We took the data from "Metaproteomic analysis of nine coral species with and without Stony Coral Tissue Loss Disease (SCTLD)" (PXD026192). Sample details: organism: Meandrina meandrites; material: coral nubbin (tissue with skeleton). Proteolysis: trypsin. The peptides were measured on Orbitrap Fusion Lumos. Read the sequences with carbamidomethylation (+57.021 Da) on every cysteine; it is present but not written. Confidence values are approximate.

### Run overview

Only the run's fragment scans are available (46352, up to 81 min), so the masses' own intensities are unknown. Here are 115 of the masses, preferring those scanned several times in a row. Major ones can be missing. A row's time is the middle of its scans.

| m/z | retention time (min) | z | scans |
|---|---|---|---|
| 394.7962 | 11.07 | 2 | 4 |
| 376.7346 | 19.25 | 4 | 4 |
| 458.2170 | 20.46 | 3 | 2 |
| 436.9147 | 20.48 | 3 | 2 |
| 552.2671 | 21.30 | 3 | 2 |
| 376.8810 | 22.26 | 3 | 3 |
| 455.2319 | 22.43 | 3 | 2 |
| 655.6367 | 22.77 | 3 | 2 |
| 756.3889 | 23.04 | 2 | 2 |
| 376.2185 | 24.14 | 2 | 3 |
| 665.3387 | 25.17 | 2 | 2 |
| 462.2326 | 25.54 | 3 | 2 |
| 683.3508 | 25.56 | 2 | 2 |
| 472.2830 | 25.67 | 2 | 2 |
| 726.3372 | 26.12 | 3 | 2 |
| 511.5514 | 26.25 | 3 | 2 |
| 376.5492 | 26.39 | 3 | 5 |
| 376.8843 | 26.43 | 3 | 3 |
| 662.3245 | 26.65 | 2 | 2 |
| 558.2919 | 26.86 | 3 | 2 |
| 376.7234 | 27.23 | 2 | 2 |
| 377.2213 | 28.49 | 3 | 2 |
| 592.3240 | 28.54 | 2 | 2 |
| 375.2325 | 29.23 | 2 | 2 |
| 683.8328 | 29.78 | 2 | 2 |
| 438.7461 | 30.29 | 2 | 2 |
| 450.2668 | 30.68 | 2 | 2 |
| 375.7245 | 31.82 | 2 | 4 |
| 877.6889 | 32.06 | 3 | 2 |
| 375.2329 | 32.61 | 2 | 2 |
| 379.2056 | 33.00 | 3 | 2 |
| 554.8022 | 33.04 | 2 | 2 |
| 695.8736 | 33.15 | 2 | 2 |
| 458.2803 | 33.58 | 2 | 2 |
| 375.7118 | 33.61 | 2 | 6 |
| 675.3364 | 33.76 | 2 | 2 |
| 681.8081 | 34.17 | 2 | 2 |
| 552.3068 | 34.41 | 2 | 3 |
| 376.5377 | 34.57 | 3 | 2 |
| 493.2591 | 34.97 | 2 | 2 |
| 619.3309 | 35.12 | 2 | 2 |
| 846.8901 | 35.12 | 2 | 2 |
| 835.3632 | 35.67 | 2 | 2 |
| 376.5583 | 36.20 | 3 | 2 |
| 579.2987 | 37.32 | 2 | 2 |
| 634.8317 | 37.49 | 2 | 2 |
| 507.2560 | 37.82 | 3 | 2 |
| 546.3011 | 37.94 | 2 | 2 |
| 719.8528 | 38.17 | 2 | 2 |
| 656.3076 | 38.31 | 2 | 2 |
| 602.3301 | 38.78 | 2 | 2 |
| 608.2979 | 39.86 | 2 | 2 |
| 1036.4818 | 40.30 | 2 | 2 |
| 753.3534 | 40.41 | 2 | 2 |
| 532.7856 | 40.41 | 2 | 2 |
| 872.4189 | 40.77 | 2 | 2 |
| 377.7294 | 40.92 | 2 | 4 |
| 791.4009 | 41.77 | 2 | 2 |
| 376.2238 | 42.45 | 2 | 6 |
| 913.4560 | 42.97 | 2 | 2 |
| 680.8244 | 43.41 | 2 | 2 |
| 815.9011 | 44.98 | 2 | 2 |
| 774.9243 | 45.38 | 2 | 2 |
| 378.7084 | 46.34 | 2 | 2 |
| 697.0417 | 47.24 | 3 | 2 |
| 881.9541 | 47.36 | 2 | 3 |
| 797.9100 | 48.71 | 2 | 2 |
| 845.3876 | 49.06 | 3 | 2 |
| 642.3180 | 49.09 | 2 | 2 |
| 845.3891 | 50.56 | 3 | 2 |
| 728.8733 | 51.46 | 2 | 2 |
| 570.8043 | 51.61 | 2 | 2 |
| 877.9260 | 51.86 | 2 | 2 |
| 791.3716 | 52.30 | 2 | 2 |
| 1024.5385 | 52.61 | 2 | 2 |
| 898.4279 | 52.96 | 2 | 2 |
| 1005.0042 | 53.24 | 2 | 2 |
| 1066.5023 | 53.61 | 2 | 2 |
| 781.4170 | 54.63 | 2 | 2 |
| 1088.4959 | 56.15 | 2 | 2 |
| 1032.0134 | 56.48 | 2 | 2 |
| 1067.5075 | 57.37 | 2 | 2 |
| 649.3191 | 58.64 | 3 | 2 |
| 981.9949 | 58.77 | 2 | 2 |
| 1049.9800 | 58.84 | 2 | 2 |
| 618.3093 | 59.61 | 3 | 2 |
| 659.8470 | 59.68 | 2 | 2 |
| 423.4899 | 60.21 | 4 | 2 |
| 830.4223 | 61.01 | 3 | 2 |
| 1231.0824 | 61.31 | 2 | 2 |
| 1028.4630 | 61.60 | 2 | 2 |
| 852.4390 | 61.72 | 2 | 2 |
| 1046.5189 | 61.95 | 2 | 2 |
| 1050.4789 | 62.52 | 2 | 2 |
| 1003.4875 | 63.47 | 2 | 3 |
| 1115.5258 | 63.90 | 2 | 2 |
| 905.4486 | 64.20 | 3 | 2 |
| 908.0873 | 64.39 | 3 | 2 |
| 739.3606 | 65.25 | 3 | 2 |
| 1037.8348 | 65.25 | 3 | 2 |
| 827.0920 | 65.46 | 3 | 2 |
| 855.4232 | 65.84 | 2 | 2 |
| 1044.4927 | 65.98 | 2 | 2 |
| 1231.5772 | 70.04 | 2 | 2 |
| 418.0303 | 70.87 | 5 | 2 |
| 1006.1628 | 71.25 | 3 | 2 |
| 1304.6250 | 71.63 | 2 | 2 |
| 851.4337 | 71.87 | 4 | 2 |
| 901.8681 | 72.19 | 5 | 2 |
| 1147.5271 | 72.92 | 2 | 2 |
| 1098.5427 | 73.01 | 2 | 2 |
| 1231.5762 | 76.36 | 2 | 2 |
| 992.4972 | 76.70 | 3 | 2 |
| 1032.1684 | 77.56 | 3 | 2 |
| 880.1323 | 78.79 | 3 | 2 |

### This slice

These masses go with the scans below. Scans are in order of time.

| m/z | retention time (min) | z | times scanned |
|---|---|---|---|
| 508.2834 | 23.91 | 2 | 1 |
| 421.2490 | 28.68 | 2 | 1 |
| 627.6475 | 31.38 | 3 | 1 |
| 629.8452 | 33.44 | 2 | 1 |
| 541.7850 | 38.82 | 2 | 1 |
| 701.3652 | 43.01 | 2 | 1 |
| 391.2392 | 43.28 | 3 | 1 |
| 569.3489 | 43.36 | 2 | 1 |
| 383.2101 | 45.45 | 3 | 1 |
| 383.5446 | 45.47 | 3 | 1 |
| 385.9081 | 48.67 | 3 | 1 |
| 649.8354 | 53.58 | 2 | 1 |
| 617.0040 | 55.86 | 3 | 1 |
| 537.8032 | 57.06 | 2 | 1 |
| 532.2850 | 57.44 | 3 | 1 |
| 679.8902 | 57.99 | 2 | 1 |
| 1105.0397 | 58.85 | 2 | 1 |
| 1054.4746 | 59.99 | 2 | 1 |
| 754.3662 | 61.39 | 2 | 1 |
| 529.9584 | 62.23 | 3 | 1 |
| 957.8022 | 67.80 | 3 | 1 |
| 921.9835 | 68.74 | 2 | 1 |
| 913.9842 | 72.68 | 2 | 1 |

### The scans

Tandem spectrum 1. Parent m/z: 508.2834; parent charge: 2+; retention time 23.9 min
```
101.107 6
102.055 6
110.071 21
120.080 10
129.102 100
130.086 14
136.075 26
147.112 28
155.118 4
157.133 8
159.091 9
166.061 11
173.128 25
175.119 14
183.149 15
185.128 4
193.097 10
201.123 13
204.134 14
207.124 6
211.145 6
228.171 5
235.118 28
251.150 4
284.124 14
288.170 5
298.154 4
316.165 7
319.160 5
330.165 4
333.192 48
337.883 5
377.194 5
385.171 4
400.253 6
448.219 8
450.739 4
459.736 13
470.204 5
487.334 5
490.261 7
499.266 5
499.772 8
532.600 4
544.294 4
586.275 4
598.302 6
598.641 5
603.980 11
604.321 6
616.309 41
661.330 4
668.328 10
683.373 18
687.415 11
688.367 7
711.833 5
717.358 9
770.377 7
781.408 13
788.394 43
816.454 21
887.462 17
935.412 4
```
Proposed peptide: KVATPADWK
Match probability: 0.99
Marked peaks: a1 = 101.107, y1-18 = 129.102, y1-17 = 130.086, y1 = 147.112, immonium W = 159.091, b2-17 = 211.145, b2 = 228.171, int(PAD) = 284.124, y2-17 = 316.165, y2 = 333.192, int(TPAD) = 385.171, b4 = 400.253, y3 = 448.219, int(PADW) = 470.204, parent-17^2 = 499.772, y5-18 = 598.302, y5 = 616.309, b7 = 683.373, y6 = 717.358, y7-18 = 770.377, y7 = 788.394, y8 = 887.462

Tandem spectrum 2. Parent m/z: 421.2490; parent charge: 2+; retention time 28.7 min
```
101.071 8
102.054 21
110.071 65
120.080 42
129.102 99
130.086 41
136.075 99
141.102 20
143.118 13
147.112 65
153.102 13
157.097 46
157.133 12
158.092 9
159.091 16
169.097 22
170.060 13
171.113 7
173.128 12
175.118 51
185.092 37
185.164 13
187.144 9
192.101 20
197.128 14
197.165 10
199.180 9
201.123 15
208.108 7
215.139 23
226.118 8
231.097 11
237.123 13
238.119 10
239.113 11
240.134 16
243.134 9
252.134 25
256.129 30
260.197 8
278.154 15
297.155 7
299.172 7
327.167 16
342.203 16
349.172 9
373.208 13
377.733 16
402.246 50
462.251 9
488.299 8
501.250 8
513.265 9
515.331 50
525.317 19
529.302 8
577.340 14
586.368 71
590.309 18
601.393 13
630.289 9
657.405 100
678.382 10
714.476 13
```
Proposed peptide: unknown

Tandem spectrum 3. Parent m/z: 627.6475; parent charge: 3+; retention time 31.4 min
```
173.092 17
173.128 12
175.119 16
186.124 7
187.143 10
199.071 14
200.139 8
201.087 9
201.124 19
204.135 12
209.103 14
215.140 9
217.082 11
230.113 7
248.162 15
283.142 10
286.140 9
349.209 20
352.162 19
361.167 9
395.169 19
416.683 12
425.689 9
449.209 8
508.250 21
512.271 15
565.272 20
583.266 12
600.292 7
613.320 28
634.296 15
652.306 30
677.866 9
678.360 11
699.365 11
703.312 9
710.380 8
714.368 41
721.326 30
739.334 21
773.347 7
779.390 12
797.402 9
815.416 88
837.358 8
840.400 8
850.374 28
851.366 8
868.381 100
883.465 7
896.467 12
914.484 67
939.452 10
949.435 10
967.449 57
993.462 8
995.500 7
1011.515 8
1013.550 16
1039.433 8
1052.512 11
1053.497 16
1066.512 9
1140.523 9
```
Proposed peptide: unidentified

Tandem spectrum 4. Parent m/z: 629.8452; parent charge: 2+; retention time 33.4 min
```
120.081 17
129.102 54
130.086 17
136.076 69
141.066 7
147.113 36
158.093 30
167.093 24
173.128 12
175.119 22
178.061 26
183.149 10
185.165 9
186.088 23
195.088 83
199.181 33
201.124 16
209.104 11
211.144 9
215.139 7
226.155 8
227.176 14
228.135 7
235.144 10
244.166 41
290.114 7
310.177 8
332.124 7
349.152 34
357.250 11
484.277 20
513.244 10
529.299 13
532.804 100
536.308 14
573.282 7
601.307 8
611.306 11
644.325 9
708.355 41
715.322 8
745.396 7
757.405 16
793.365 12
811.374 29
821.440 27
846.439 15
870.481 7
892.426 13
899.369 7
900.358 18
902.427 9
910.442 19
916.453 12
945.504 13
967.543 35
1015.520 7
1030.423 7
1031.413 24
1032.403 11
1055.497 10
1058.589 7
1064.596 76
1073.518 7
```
Proposed peptide: GHPPIIDGDLPK
Match probability: 0.99
Marked peaks: y1-18 = 129.102, y1-17 = 130.086, y1 = 147.113, a2 = 167.093, b2 = 195.088, y2-18 = 226.155, y2 = 244.166, y3 = 357.250, y9^2 = 484.277, y5 = 529.299, y10^2 = 532.804, int(PPIID) = 536.308, int(PIIDGD) = 611.306, y6 = 644.325, y7 = 757.405, b9 = 902.427, y9 = 967.543, b10 = 1015.520, y10 = 1064.596

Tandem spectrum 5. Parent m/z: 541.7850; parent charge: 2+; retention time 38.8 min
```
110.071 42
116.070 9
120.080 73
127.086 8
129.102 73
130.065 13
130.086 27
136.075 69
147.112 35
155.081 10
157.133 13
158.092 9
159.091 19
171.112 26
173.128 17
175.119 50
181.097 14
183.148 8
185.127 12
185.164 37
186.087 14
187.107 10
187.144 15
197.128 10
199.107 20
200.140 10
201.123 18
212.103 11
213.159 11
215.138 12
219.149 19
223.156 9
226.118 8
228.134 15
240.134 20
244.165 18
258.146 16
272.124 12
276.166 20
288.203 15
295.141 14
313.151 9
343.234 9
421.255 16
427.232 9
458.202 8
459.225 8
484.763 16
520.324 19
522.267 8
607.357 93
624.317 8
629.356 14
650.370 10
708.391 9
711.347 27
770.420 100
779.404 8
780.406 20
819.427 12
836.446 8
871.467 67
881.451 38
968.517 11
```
Proposed peptide: GGPTYSVFVR
Match probability: 0.99
Marked peaks: immonium F = 120.080, int(GP-28) = 127.086, immonium Y = 136.075, int(GP) = 155.081, y1-17 = 158.092, int(PT-28) = 171.112, y1 = 175.119, int(PT-18) = 181.097, int(SV) = 187.107, int(PT) = 199.107, b3 = 212.103, b4-18 = 295.141, b4 = 313.151, y3 = 421.255, y7-18^2 = 427.232, b5-18 = 458.202, y8^2 = 484.763, y4 = 520.324, y5 = 607.357, y6 = 770.420, y7 = 871.467, y8 = 968.517

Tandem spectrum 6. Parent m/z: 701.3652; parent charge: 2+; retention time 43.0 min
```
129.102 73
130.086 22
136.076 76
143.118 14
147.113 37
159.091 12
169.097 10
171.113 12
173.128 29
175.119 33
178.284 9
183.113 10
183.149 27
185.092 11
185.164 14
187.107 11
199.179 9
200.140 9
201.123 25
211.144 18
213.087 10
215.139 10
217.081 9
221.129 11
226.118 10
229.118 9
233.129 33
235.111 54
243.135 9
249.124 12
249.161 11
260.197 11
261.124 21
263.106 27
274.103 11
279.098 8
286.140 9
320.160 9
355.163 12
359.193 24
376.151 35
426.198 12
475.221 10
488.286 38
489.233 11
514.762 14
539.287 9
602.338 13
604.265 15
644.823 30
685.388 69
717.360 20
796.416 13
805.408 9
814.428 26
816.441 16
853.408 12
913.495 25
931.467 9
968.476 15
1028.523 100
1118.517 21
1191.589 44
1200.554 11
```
Proposed peptide: LPYDVEPEQALK
Match probability: 0.99
Marked peaks: y1-18 = 129.102, y1-17 = 130.086, immonium Y = 136.076, y1 = 147.113, a2 = 183.149, b2 = 211.144, y2 = 260.197, int(PEQ) = 355.163, int(PYD) = 376.151, int(PEQA) = 426.198, int(PYDV) = 475.221, b4 = 489.233, y9^2 = 514.762, y11^2 = 644.823, y6 = 685.388, y7-18 = 796.416, y7 = 814.428, y8 = 913.495, y9 = 1028.523, y10 = 1191.589

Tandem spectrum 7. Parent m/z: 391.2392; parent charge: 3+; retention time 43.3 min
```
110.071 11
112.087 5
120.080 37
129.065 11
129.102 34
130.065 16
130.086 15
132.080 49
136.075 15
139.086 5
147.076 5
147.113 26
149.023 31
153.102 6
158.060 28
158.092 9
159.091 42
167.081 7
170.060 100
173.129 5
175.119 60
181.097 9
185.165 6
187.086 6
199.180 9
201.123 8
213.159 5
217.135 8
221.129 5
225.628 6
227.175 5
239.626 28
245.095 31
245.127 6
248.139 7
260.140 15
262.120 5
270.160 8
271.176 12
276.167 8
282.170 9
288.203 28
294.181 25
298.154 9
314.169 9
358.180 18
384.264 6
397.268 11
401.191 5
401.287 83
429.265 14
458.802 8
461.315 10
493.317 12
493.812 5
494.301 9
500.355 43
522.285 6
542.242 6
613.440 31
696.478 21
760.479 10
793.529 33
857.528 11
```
Proposed peptide: WKPM[+15.9949]LVILR
Match probability: 0.99
Marked peaks: immonium R-17 = 112.087, b2^2 = 158.092, immonium W = 159.091, y1 = 175.119, y2-17 = 271.176, y2 = 288.203, b2-17 = 298.154, int(PM[+15.9949]L) = 358.180, y3-17 = 384.264, y7-64^2 = 397.268, y3 = 401.287, y7^2 = 429.265, y8-64^2 = 461.315, y8^2 = 493.317, y4 = 500.355, b4-17 = 542.242, y5 = 613.440, y6-64 = 696.478, y6 = 760.479, y7-64 = 793.529, y7 = 857.528

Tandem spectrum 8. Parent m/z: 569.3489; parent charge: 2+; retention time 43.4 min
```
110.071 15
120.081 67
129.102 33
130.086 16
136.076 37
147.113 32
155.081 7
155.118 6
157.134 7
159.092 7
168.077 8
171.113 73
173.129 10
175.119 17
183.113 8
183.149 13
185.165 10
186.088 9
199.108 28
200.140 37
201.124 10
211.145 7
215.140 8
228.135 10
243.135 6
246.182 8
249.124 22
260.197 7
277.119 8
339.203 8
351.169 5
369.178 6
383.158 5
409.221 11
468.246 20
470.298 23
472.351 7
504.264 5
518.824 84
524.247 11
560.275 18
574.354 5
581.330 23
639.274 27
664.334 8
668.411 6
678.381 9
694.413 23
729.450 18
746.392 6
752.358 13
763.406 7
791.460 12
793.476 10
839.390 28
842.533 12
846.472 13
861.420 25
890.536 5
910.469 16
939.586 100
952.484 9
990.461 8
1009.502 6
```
Proposed peptide: TPPIQEILVK
Match probability: 0.99
Marked peaks: y1-18 = 129.102, y1-17 = 130.086, y1 = 147.113, a2 = 171.113, b2 = 199.108, y2 = 246.182, int(PIQ) = 339.203, int(PIQE) = 468.246, y8^2 = 470.298, y4 = 472.351, y9^2 = 518.824, int(PIQEI) = 581.330, int(PPIQEI) = 678.381, int(PIQEIL) = 694.413, y6 = 729.450, y7 = 842.533, y8 = 939.586

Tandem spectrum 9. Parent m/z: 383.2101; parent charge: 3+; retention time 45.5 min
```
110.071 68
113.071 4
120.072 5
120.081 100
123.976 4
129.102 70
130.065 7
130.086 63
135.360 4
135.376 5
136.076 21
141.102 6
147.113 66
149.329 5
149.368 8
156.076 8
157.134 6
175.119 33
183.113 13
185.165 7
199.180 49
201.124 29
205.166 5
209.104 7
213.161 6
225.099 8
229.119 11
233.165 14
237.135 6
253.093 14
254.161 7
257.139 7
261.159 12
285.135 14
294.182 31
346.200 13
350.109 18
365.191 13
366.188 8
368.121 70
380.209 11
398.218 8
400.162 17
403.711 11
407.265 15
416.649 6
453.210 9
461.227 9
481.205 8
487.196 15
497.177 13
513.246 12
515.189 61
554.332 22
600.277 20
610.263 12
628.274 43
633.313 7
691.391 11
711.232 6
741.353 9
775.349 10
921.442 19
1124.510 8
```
Proposed peptide: LVEDHFLFK
Match probability: 0.99
Marked peaks: immonium H = 110.071, immonium F = 120.081, y1-18 = 129.102, y1-17 = 130.086, y1 = 147.113, a2 = 185.165, b2 = 213.161, y2 = 294.182, y5^2 = 346.200, int(HFL) = 398.218, int(DHF) = 400.162, y6^2 = 403.711, y3 = 407.265, int(VEDH) = 481.205, int(DHFL) = 513.246, y4 = 554.332, y5 = 691.391, b6 = 741.353

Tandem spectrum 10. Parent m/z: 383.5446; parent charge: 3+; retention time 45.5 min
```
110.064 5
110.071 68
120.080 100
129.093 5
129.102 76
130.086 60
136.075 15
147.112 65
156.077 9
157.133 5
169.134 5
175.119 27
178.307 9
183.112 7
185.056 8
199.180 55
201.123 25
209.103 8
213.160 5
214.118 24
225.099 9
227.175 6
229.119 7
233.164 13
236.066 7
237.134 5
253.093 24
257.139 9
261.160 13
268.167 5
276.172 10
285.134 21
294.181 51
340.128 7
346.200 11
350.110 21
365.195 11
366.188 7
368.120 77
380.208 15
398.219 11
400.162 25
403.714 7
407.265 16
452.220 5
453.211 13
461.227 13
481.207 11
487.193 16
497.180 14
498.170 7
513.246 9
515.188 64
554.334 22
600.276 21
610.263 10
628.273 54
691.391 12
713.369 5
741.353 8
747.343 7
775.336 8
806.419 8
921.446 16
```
Proposed peptide: LVEDHFLFK at M+1
Match probability: 0.99
Marked peaks: immonium H = 110.071, immonium F = 120.080, y1-18 = 129.102, y1-17 = 130.086, y1 = 147.112, b2 = 213.160, y2-18 = 276.172, y2 = 294.181, y5^2 = 346.200, int(HFL) = 398.219, int(DHF) = 400.162, y6^2 = 403.714, y3 = 407.265, int(VEDH) = 481.207, int(DHFL) = 513.246, y4 = 554.334, y5 = 691.391, b6 = 741.353, y6 = 806.419

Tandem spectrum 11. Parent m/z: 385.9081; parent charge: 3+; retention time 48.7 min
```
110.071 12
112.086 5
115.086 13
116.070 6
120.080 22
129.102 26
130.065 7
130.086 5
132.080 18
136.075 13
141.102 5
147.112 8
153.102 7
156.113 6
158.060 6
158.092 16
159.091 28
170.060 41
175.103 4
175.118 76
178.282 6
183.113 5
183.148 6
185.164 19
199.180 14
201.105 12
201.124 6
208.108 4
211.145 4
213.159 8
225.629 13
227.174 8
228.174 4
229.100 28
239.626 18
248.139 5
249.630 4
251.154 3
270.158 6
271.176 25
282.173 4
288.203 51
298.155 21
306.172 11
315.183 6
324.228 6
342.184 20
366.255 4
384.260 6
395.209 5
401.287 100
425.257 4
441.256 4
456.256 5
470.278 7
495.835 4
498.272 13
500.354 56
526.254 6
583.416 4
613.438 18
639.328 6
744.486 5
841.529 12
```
Against scan 7, this peptide measures about 15.99 Da lighter. The peaks in common include that scan's b2^2, y1, y2, y3, y4 and y5. Moved by the same mass: scan 7's y6 to 744.486, y7 to 841.529.
Proposed peptide: WKPMLVILR
Match probability: 0.99
Marked peaks: immonium R-17 = 112.086, b2^2 = 158.092, immonium W = 159.091, y1 = 175.118, int(LV-28) = 185.164, int(IL-28) = 199.180, int(PM-28) = 201.105, int(LV) = 213.159, int(IL) = 227.174, int(PM) = 229.100, y2-17 = 271.176, y2 = 288.203, b2-17 = 298.155, b2 = 315.183, int(PML) = 342.184, y3-17 = 384.260, b3-17 = 395.209, y3 = 401.287, int(PMLV) = 441.256, int(KPML) = 470.278, y4 = 500.354, y5 = 613.438, b5-17 = 639.328, y6 = 744.486, y7 = 841.529

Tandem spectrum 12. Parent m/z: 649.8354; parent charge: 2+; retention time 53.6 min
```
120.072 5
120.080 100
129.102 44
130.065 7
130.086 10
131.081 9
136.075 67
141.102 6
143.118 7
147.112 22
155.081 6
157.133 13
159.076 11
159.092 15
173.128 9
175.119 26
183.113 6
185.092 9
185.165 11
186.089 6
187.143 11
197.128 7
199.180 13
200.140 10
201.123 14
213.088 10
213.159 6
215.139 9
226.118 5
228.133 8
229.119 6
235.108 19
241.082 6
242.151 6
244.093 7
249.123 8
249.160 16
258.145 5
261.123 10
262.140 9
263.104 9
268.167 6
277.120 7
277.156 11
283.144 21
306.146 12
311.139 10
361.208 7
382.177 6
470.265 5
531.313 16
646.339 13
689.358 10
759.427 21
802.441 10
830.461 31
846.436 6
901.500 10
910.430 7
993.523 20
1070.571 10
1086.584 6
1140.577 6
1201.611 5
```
Proposed peptide: SAFYALDGLVDK
Match probability: 0.99
Marked peaks: immonium F = 120.080, y1-18 = 129.102, y1-17 = 130.086, a2 = 131.081, immonium Y = 136.075, y1 = 147.112, b2 = 159.076, int(LV-28) = 185.165, int(LD-28) = 201.123, int(LV) = 213.159, int(LD) = 229.119, int(YA) = 235.108, y2 = 262.140, int(FY-28) = 283.144, b3 = 306.146, int(FY) = 311.139, y3 = 361.208, int(AFY) = 382.177, y5 = 531.313, y6 = 646.339, y7 = 759.427, y8 = 830.461, y9 = 993.523, y10 = 1140.577

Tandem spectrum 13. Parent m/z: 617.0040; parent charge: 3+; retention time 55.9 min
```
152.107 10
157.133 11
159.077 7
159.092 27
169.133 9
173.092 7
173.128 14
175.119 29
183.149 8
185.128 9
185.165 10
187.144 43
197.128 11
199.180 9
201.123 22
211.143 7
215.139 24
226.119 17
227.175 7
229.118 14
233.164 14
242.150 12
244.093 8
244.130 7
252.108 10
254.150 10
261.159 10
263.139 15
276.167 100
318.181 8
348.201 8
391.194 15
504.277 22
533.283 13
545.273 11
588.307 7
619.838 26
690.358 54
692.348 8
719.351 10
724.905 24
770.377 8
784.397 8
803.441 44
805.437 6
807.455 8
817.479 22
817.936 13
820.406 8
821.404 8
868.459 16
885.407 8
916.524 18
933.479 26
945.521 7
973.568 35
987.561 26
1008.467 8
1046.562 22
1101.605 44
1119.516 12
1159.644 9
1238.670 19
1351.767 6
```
Proposed peptide: unknown

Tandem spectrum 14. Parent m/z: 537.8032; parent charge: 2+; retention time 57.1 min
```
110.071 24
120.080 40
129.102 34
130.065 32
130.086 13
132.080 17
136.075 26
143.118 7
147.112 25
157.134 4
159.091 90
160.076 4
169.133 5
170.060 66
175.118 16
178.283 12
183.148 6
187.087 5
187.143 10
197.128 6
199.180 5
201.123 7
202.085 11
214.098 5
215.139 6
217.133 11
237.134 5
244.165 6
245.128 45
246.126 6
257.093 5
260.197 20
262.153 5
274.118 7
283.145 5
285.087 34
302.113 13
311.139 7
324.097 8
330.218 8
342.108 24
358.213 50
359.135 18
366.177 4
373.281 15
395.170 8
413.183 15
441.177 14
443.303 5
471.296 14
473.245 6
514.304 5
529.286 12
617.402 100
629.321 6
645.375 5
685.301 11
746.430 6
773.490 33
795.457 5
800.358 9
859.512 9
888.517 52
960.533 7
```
Proposed peptide: WDGVPFILK
Match probability: 0.99
Marked peaks: immonium F = 120.080, y1-18 = 129.102, y1-17 = 130.086, y1 = 147.112, immonium W = 159.091, y2 = 260.197, a2 = 274.118, b2 = 302.113, int(PFI) = 358.213, b3 = 359.135, y3 = 373.281, int(PFIL) = 471.296, parent-17^2 = 529.286, y5 = 617.402, y7 = 773.490, y8 = 888.517

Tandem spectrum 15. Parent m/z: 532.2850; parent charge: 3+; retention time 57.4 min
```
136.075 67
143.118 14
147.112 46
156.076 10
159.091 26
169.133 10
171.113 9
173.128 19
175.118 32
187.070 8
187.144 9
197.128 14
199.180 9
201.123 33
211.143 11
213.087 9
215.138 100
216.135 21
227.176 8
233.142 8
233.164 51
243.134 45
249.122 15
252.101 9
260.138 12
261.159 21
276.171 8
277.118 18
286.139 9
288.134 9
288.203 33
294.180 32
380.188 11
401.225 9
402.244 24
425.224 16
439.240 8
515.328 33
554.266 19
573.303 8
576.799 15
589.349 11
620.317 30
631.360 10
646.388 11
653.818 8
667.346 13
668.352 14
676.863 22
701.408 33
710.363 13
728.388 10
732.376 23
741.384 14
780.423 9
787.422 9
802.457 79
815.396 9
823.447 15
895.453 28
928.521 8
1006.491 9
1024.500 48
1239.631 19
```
Proposed peptide: LELSKEDLLEMFK
Match probability: 0.99
Marked peaks: y1 = 147.112, a2 = 215.138, b2 = 243.134, y2-18 = 276.171, y2 = 294.180, y3 = 425.224, y4 = 554.266, y9^2 = 576.799, y10^2 = 620.317, y5 = 667.346, y11-17^2 = 668.352, y11^2 = 676.863, y12-18^2 = 732.376, y12^2 = 741.384, y6 = 780.423, y7 = 895.453, y8-18 = 1006.491, y8 = 1024.500, y10 = 1239.631

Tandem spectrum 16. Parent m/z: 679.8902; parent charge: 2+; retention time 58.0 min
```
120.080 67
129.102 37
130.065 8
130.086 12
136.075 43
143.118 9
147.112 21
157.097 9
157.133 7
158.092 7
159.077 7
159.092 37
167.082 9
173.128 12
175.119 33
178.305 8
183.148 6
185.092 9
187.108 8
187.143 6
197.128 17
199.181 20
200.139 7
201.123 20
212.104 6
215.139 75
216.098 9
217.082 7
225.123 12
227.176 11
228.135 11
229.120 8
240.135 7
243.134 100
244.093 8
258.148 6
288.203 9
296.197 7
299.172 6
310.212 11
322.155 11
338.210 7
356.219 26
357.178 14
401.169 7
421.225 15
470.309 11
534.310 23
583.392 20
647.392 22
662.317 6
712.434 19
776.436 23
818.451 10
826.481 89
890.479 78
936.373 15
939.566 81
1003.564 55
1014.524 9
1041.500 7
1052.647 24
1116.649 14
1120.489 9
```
Proposed peptide: ELIINEILVM[+15.9949]R
Match probability: 0.99
Marked peaks: y1-17 = 158.092, y1 = 175.119, a2 = 215.139, b2-18 = 225.123, b2 = 243.134, y2 = 322.155, b3-18 = 338.210, b3 = 356.219, int(INE) = 357.178, y3 = 421.225, y4-64 = 470.309, y4 = 534.310, y5-64 = 583.392, y5 = 647.392, y6-64 = 712.434, y6 = 776.436, y7-64 = 826.481, y7 = 890.479, y8-64 = 939.566, y8 = 1003.564, y9-64 = 1052.647, y9 = 1116.649

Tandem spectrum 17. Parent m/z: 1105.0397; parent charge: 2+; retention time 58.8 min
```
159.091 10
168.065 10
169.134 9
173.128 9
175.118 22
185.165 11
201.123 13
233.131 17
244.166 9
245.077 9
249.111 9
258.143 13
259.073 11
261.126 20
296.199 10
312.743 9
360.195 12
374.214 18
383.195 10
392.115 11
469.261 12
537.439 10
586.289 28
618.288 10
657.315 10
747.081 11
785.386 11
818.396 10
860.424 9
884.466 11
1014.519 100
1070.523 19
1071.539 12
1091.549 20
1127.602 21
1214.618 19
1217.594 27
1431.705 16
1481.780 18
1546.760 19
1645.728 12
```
Proposed peptide: M[+15.9949]LVGM[+15.9949]VDTIFADVAQPDQAR
Match probability: 0.99
Marked peaks: y1 = 175.118, a2 = 233.131, b2 = 261.126, b3 = 360.195, y3 = 374.214, y5 = 586.289, y7 = 785.386, y8 = 884.466, y10 = 1070.523, y11 = 1217.594, y13 = 1431.705, y14 = 1546.760

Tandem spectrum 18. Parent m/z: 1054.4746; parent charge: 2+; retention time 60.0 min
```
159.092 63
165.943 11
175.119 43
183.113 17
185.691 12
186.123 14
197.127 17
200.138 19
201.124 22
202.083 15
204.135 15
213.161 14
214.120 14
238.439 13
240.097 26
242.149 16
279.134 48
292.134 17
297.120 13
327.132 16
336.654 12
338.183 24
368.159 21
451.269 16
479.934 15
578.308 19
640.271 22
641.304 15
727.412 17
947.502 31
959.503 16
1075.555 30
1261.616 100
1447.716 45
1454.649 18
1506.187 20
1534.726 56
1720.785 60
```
Proposed peptide: NSWGESWGEQGYYLIYR
Match probability: 0.90
Marked peaks: immonium W = 159.092, y1 = 175.119, b2 = 202.083, int(YY) = 327.132, y2 = 338.183, y3 = 451.269, y5 = 727.412, y7 = 947.502, y8 = 1075.555, y10 = 1261.616, y11 = 1447.716, y12 = 1534.726, y14 = 1720.785

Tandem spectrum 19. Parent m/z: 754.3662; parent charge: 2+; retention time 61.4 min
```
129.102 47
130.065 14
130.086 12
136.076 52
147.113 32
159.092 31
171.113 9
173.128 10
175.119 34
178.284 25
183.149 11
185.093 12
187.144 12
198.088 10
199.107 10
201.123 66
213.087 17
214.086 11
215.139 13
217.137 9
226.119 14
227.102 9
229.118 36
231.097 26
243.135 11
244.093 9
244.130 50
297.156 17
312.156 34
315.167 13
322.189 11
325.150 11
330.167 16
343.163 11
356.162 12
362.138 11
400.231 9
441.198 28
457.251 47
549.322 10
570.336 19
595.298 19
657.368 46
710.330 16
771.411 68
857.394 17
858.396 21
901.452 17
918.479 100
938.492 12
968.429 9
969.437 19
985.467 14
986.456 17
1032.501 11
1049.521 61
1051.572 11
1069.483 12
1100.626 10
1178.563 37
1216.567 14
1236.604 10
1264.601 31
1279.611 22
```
Proposed peptide: DLTEMFNSLGRPQ
Match probability: 0.99
Marked peaks: int(LG) = 171.113, int(LT-28) = 187.144, a2 = 201.123, int(TE-18) = 213.087, int(LT) = 215.139, y2-18 = 226.119, y2-17 = 227.102, b2 = 229.118, int(TE) = 231.097, y2 = 244.130, int(NSL-18) = 297.156, b3-18 = 312.156, int(NSL) = 315.167, b3 = 330.167, int(TEM) = 362.138, y3 = 400.231, b4-18 = 441.198, y4 = 457.251, y5 = 570.336, y6 = 657.368, y7 = 771.411, y8-17 = 901.452, y8 = 918.479, y9-17 = 1032.501, y9 = 1049.521, y10 = 1178.563, a11 = 1236.604, b11 = 1264.601, y11 = 1279.611

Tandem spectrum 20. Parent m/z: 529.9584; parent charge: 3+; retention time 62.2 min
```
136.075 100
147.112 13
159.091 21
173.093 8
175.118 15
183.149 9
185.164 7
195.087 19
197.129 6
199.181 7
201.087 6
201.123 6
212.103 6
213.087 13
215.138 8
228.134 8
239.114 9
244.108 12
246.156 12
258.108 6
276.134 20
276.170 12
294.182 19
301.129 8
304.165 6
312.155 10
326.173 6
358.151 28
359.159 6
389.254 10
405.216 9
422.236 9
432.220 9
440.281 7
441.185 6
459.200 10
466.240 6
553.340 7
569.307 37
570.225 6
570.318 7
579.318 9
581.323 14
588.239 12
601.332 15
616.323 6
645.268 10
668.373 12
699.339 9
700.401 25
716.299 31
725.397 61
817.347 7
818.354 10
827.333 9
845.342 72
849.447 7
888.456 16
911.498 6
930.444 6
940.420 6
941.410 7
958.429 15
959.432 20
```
Proposed peptide: FKLPDVYGVFQFK
Match probability: 0.99
Marked peaks: immonium Y = 136.075, y1 = 147.112, b2 = 276.170, y2 = 294.182, int(GVF) = 304.165, int(PDV) = 312.155, int(LPD) = 326.173, b3 = 389.254, y3-17 = 405.216, y3 = 422.236, int(GVFQ) = 432.220, y4 = 569.307, b5 = 601.332, y5 = 668.373, b6 = 700.401, y6 = 725.397, y7 = 888.456

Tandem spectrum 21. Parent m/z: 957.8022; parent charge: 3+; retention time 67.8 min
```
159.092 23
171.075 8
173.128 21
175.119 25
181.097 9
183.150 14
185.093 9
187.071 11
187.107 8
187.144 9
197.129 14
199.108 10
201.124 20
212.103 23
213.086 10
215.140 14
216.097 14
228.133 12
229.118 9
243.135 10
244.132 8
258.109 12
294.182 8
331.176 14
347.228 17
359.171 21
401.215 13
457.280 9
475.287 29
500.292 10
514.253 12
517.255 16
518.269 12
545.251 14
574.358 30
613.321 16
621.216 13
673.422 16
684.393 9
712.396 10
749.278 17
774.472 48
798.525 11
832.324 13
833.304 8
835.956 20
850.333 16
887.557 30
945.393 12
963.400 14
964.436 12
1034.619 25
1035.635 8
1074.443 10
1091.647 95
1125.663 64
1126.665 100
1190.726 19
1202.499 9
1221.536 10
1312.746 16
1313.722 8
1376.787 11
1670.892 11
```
Proposed peptide: TDM[+15.9949]EQQTIEGASTSDAVGFITVVQSLK
Match probability: 0.99
Marked peaks: int(GAS) = 216.097, int(AVG) = 228.133, int(EGA) = 258.109, y3 = 347.228, y4-18 = 457.280, y4 = 475.287, y5 = 574.358, b5 = 621.216, y6 = 673.422, b6 = 749.278, y7 = 774.472, b7-18 = 832.324, b7-17 = 833.304, b7 = 850.333, y8 = 887.557, b8-18 = 945.393, b8 = 963.400, y9 = 1034.619, b9-18 = 1074.443, y10 = 1091.647, y11 = 1190.726, b11-18 = 1202.499, y13 = 1376.787

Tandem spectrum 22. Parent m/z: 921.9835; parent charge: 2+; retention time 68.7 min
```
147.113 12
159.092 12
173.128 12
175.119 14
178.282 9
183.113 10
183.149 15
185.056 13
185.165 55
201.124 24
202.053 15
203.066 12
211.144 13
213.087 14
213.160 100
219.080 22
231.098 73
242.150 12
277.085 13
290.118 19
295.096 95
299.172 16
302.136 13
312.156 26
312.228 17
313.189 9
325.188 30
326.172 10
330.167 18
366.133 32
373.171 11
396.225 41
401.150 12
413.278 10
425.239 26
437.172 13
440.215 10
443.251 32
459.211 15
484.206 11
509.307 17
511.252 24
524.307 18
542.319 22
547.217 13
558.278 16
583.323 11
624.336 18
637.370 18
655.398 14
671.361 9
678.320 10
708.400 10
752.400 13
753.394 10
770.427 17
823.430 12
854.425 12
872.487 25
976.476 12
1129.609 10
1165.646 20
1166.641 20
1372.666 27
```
Proposed peptide: VIVTEIDPINALQAAM[+15.9949]E
Match probability: 0.50
Also possible: VLVTEIDPINALQAAM[+15.9949]E 0.50
Marked peaks under the best match: a2 = 185.165, b2 = 213.160, y2-64 = 231.098, y2-18 = 277.085, int(AAM[+15.9949]) = 290.118, y2 = 295.096, int(INA) = 299.172, y3-64 = 302.136, int(VTE-18) = 312.156, b3 = 312.228, int(ALQ) = 313.189, int(PIN) = 325.188, int(IDP) = 326.172, int(VTE) = 330.167, y3 = 366.133, y4-64 = 373.171, int(PINA) = 396.225, b4 = 413.278, y4 = 437.172, int(DPIN) = 440.215, int(IVTE) = 443.251, int(TEID) = 459.211, int(PINAL) = 509.307, b5-18 = 524.307, b5 = 542.319, y5-18 = 547.217, int(PINALQ) = 637.370, b6 = 655.398, y6 = 678.320, b7 = 770.427, y9 = 976.476, b11 = 1165.646, b11 M+1 = 1166.641

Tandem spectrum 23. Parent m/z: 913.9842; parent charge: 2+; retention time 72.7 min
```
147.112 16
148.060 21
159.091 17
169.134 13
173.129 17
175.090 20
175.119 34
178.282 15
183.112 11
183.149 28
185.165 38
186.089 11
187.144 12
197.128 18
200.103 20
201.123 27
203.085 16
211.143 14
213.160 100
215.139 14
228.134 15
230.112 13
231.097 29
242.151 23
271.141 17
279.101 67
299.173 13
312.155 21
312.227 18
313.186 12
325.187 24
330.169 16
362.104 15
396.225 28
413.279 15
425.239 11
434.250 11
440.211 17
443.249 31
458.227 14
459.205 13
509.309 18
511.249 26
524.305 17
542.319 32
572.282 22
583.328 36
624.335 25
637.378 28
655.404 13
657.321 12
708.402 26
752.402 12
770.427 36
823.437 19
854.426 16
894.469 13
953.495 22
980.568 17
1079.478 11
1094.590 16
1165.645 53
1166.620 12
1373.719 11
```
Proposed peptide: VIVTEIDPINALQAAME
Match probability: 0.50
Also possible: VLVTEIDPINALQAAME 0.50
Marked peaks under the best match: y1 = 148.060, a2 = 185.165, b2 = 213.160, int(QAA) = 271.141, y2 = 279.101, int(INA) = 299.173, b3 = 312.227, int(ALQ) = 313.186, int(PIN) = 325.187, int(PINA) = 396.225, b4 = 413.279, int(DPIN) = 440.211, int(IVTE) = 443.249, int(TEID) = 459.205, int(PINAL) = 509.309, b5-18 = 524.305, b5 = 542.319, b6 = 655.404, b7 = 770.427, b9 = 980.568, b11 = 1165.645

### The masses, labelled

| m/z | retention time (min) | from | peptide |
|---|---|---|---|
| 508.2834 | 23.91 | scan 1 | KVATPADWK |
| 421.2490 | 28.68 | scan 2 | unlabelled |
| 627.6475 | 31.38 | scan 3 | unlabelled |
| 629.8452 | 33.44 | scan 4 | GHPPIIDGDLPK |
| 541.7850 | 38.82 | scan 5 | GGPTYSVFVR |
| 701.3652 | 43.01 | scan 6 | LPYDVEPEQALK |
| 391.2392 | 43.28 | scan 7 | WKPM[+15.9949]LVILR |
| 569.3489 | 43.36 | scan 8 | TPPIQEILVK |
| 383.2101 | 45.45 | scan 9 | LVEDHFLFK |
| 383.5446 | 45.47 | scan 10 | LVEDHFLFK at M+1 |
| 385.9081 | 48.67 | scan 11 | WKPMLVILR |
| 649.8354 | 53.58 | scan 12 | SAFYALDGLVDK |
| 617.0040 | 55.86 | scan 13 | unlabelled |
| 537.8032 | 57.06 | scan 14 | WDGVPFILK |
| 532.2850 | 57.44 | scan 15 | LELSKEDLLEMFK |
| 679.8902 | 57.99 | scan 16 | ELIINEILVM[+15.9949]R |
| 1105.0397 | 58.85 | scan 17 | M[+15.9949]LVGM[+15.9949]VDTIFADVAQPDQAR |
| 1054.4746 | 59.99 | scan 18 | NSWGESWGEQGYYLIYR |
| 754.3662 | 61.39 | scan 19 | DLTEMFNSLGRPQ |
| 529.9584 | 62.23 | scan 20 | FKLPDVYGVFQFK |
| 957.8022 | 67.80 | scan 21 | TDM[+15.9949]EQQTIEGASTSDAVGFITVVQSLK |
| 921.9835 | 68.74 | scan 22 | VIVTEIDPINALQAAM[+15.9949]E (I or L uncertain) |
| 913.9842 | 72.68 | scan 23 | VIVTEIDPINALQAAME (I or L uncertain) |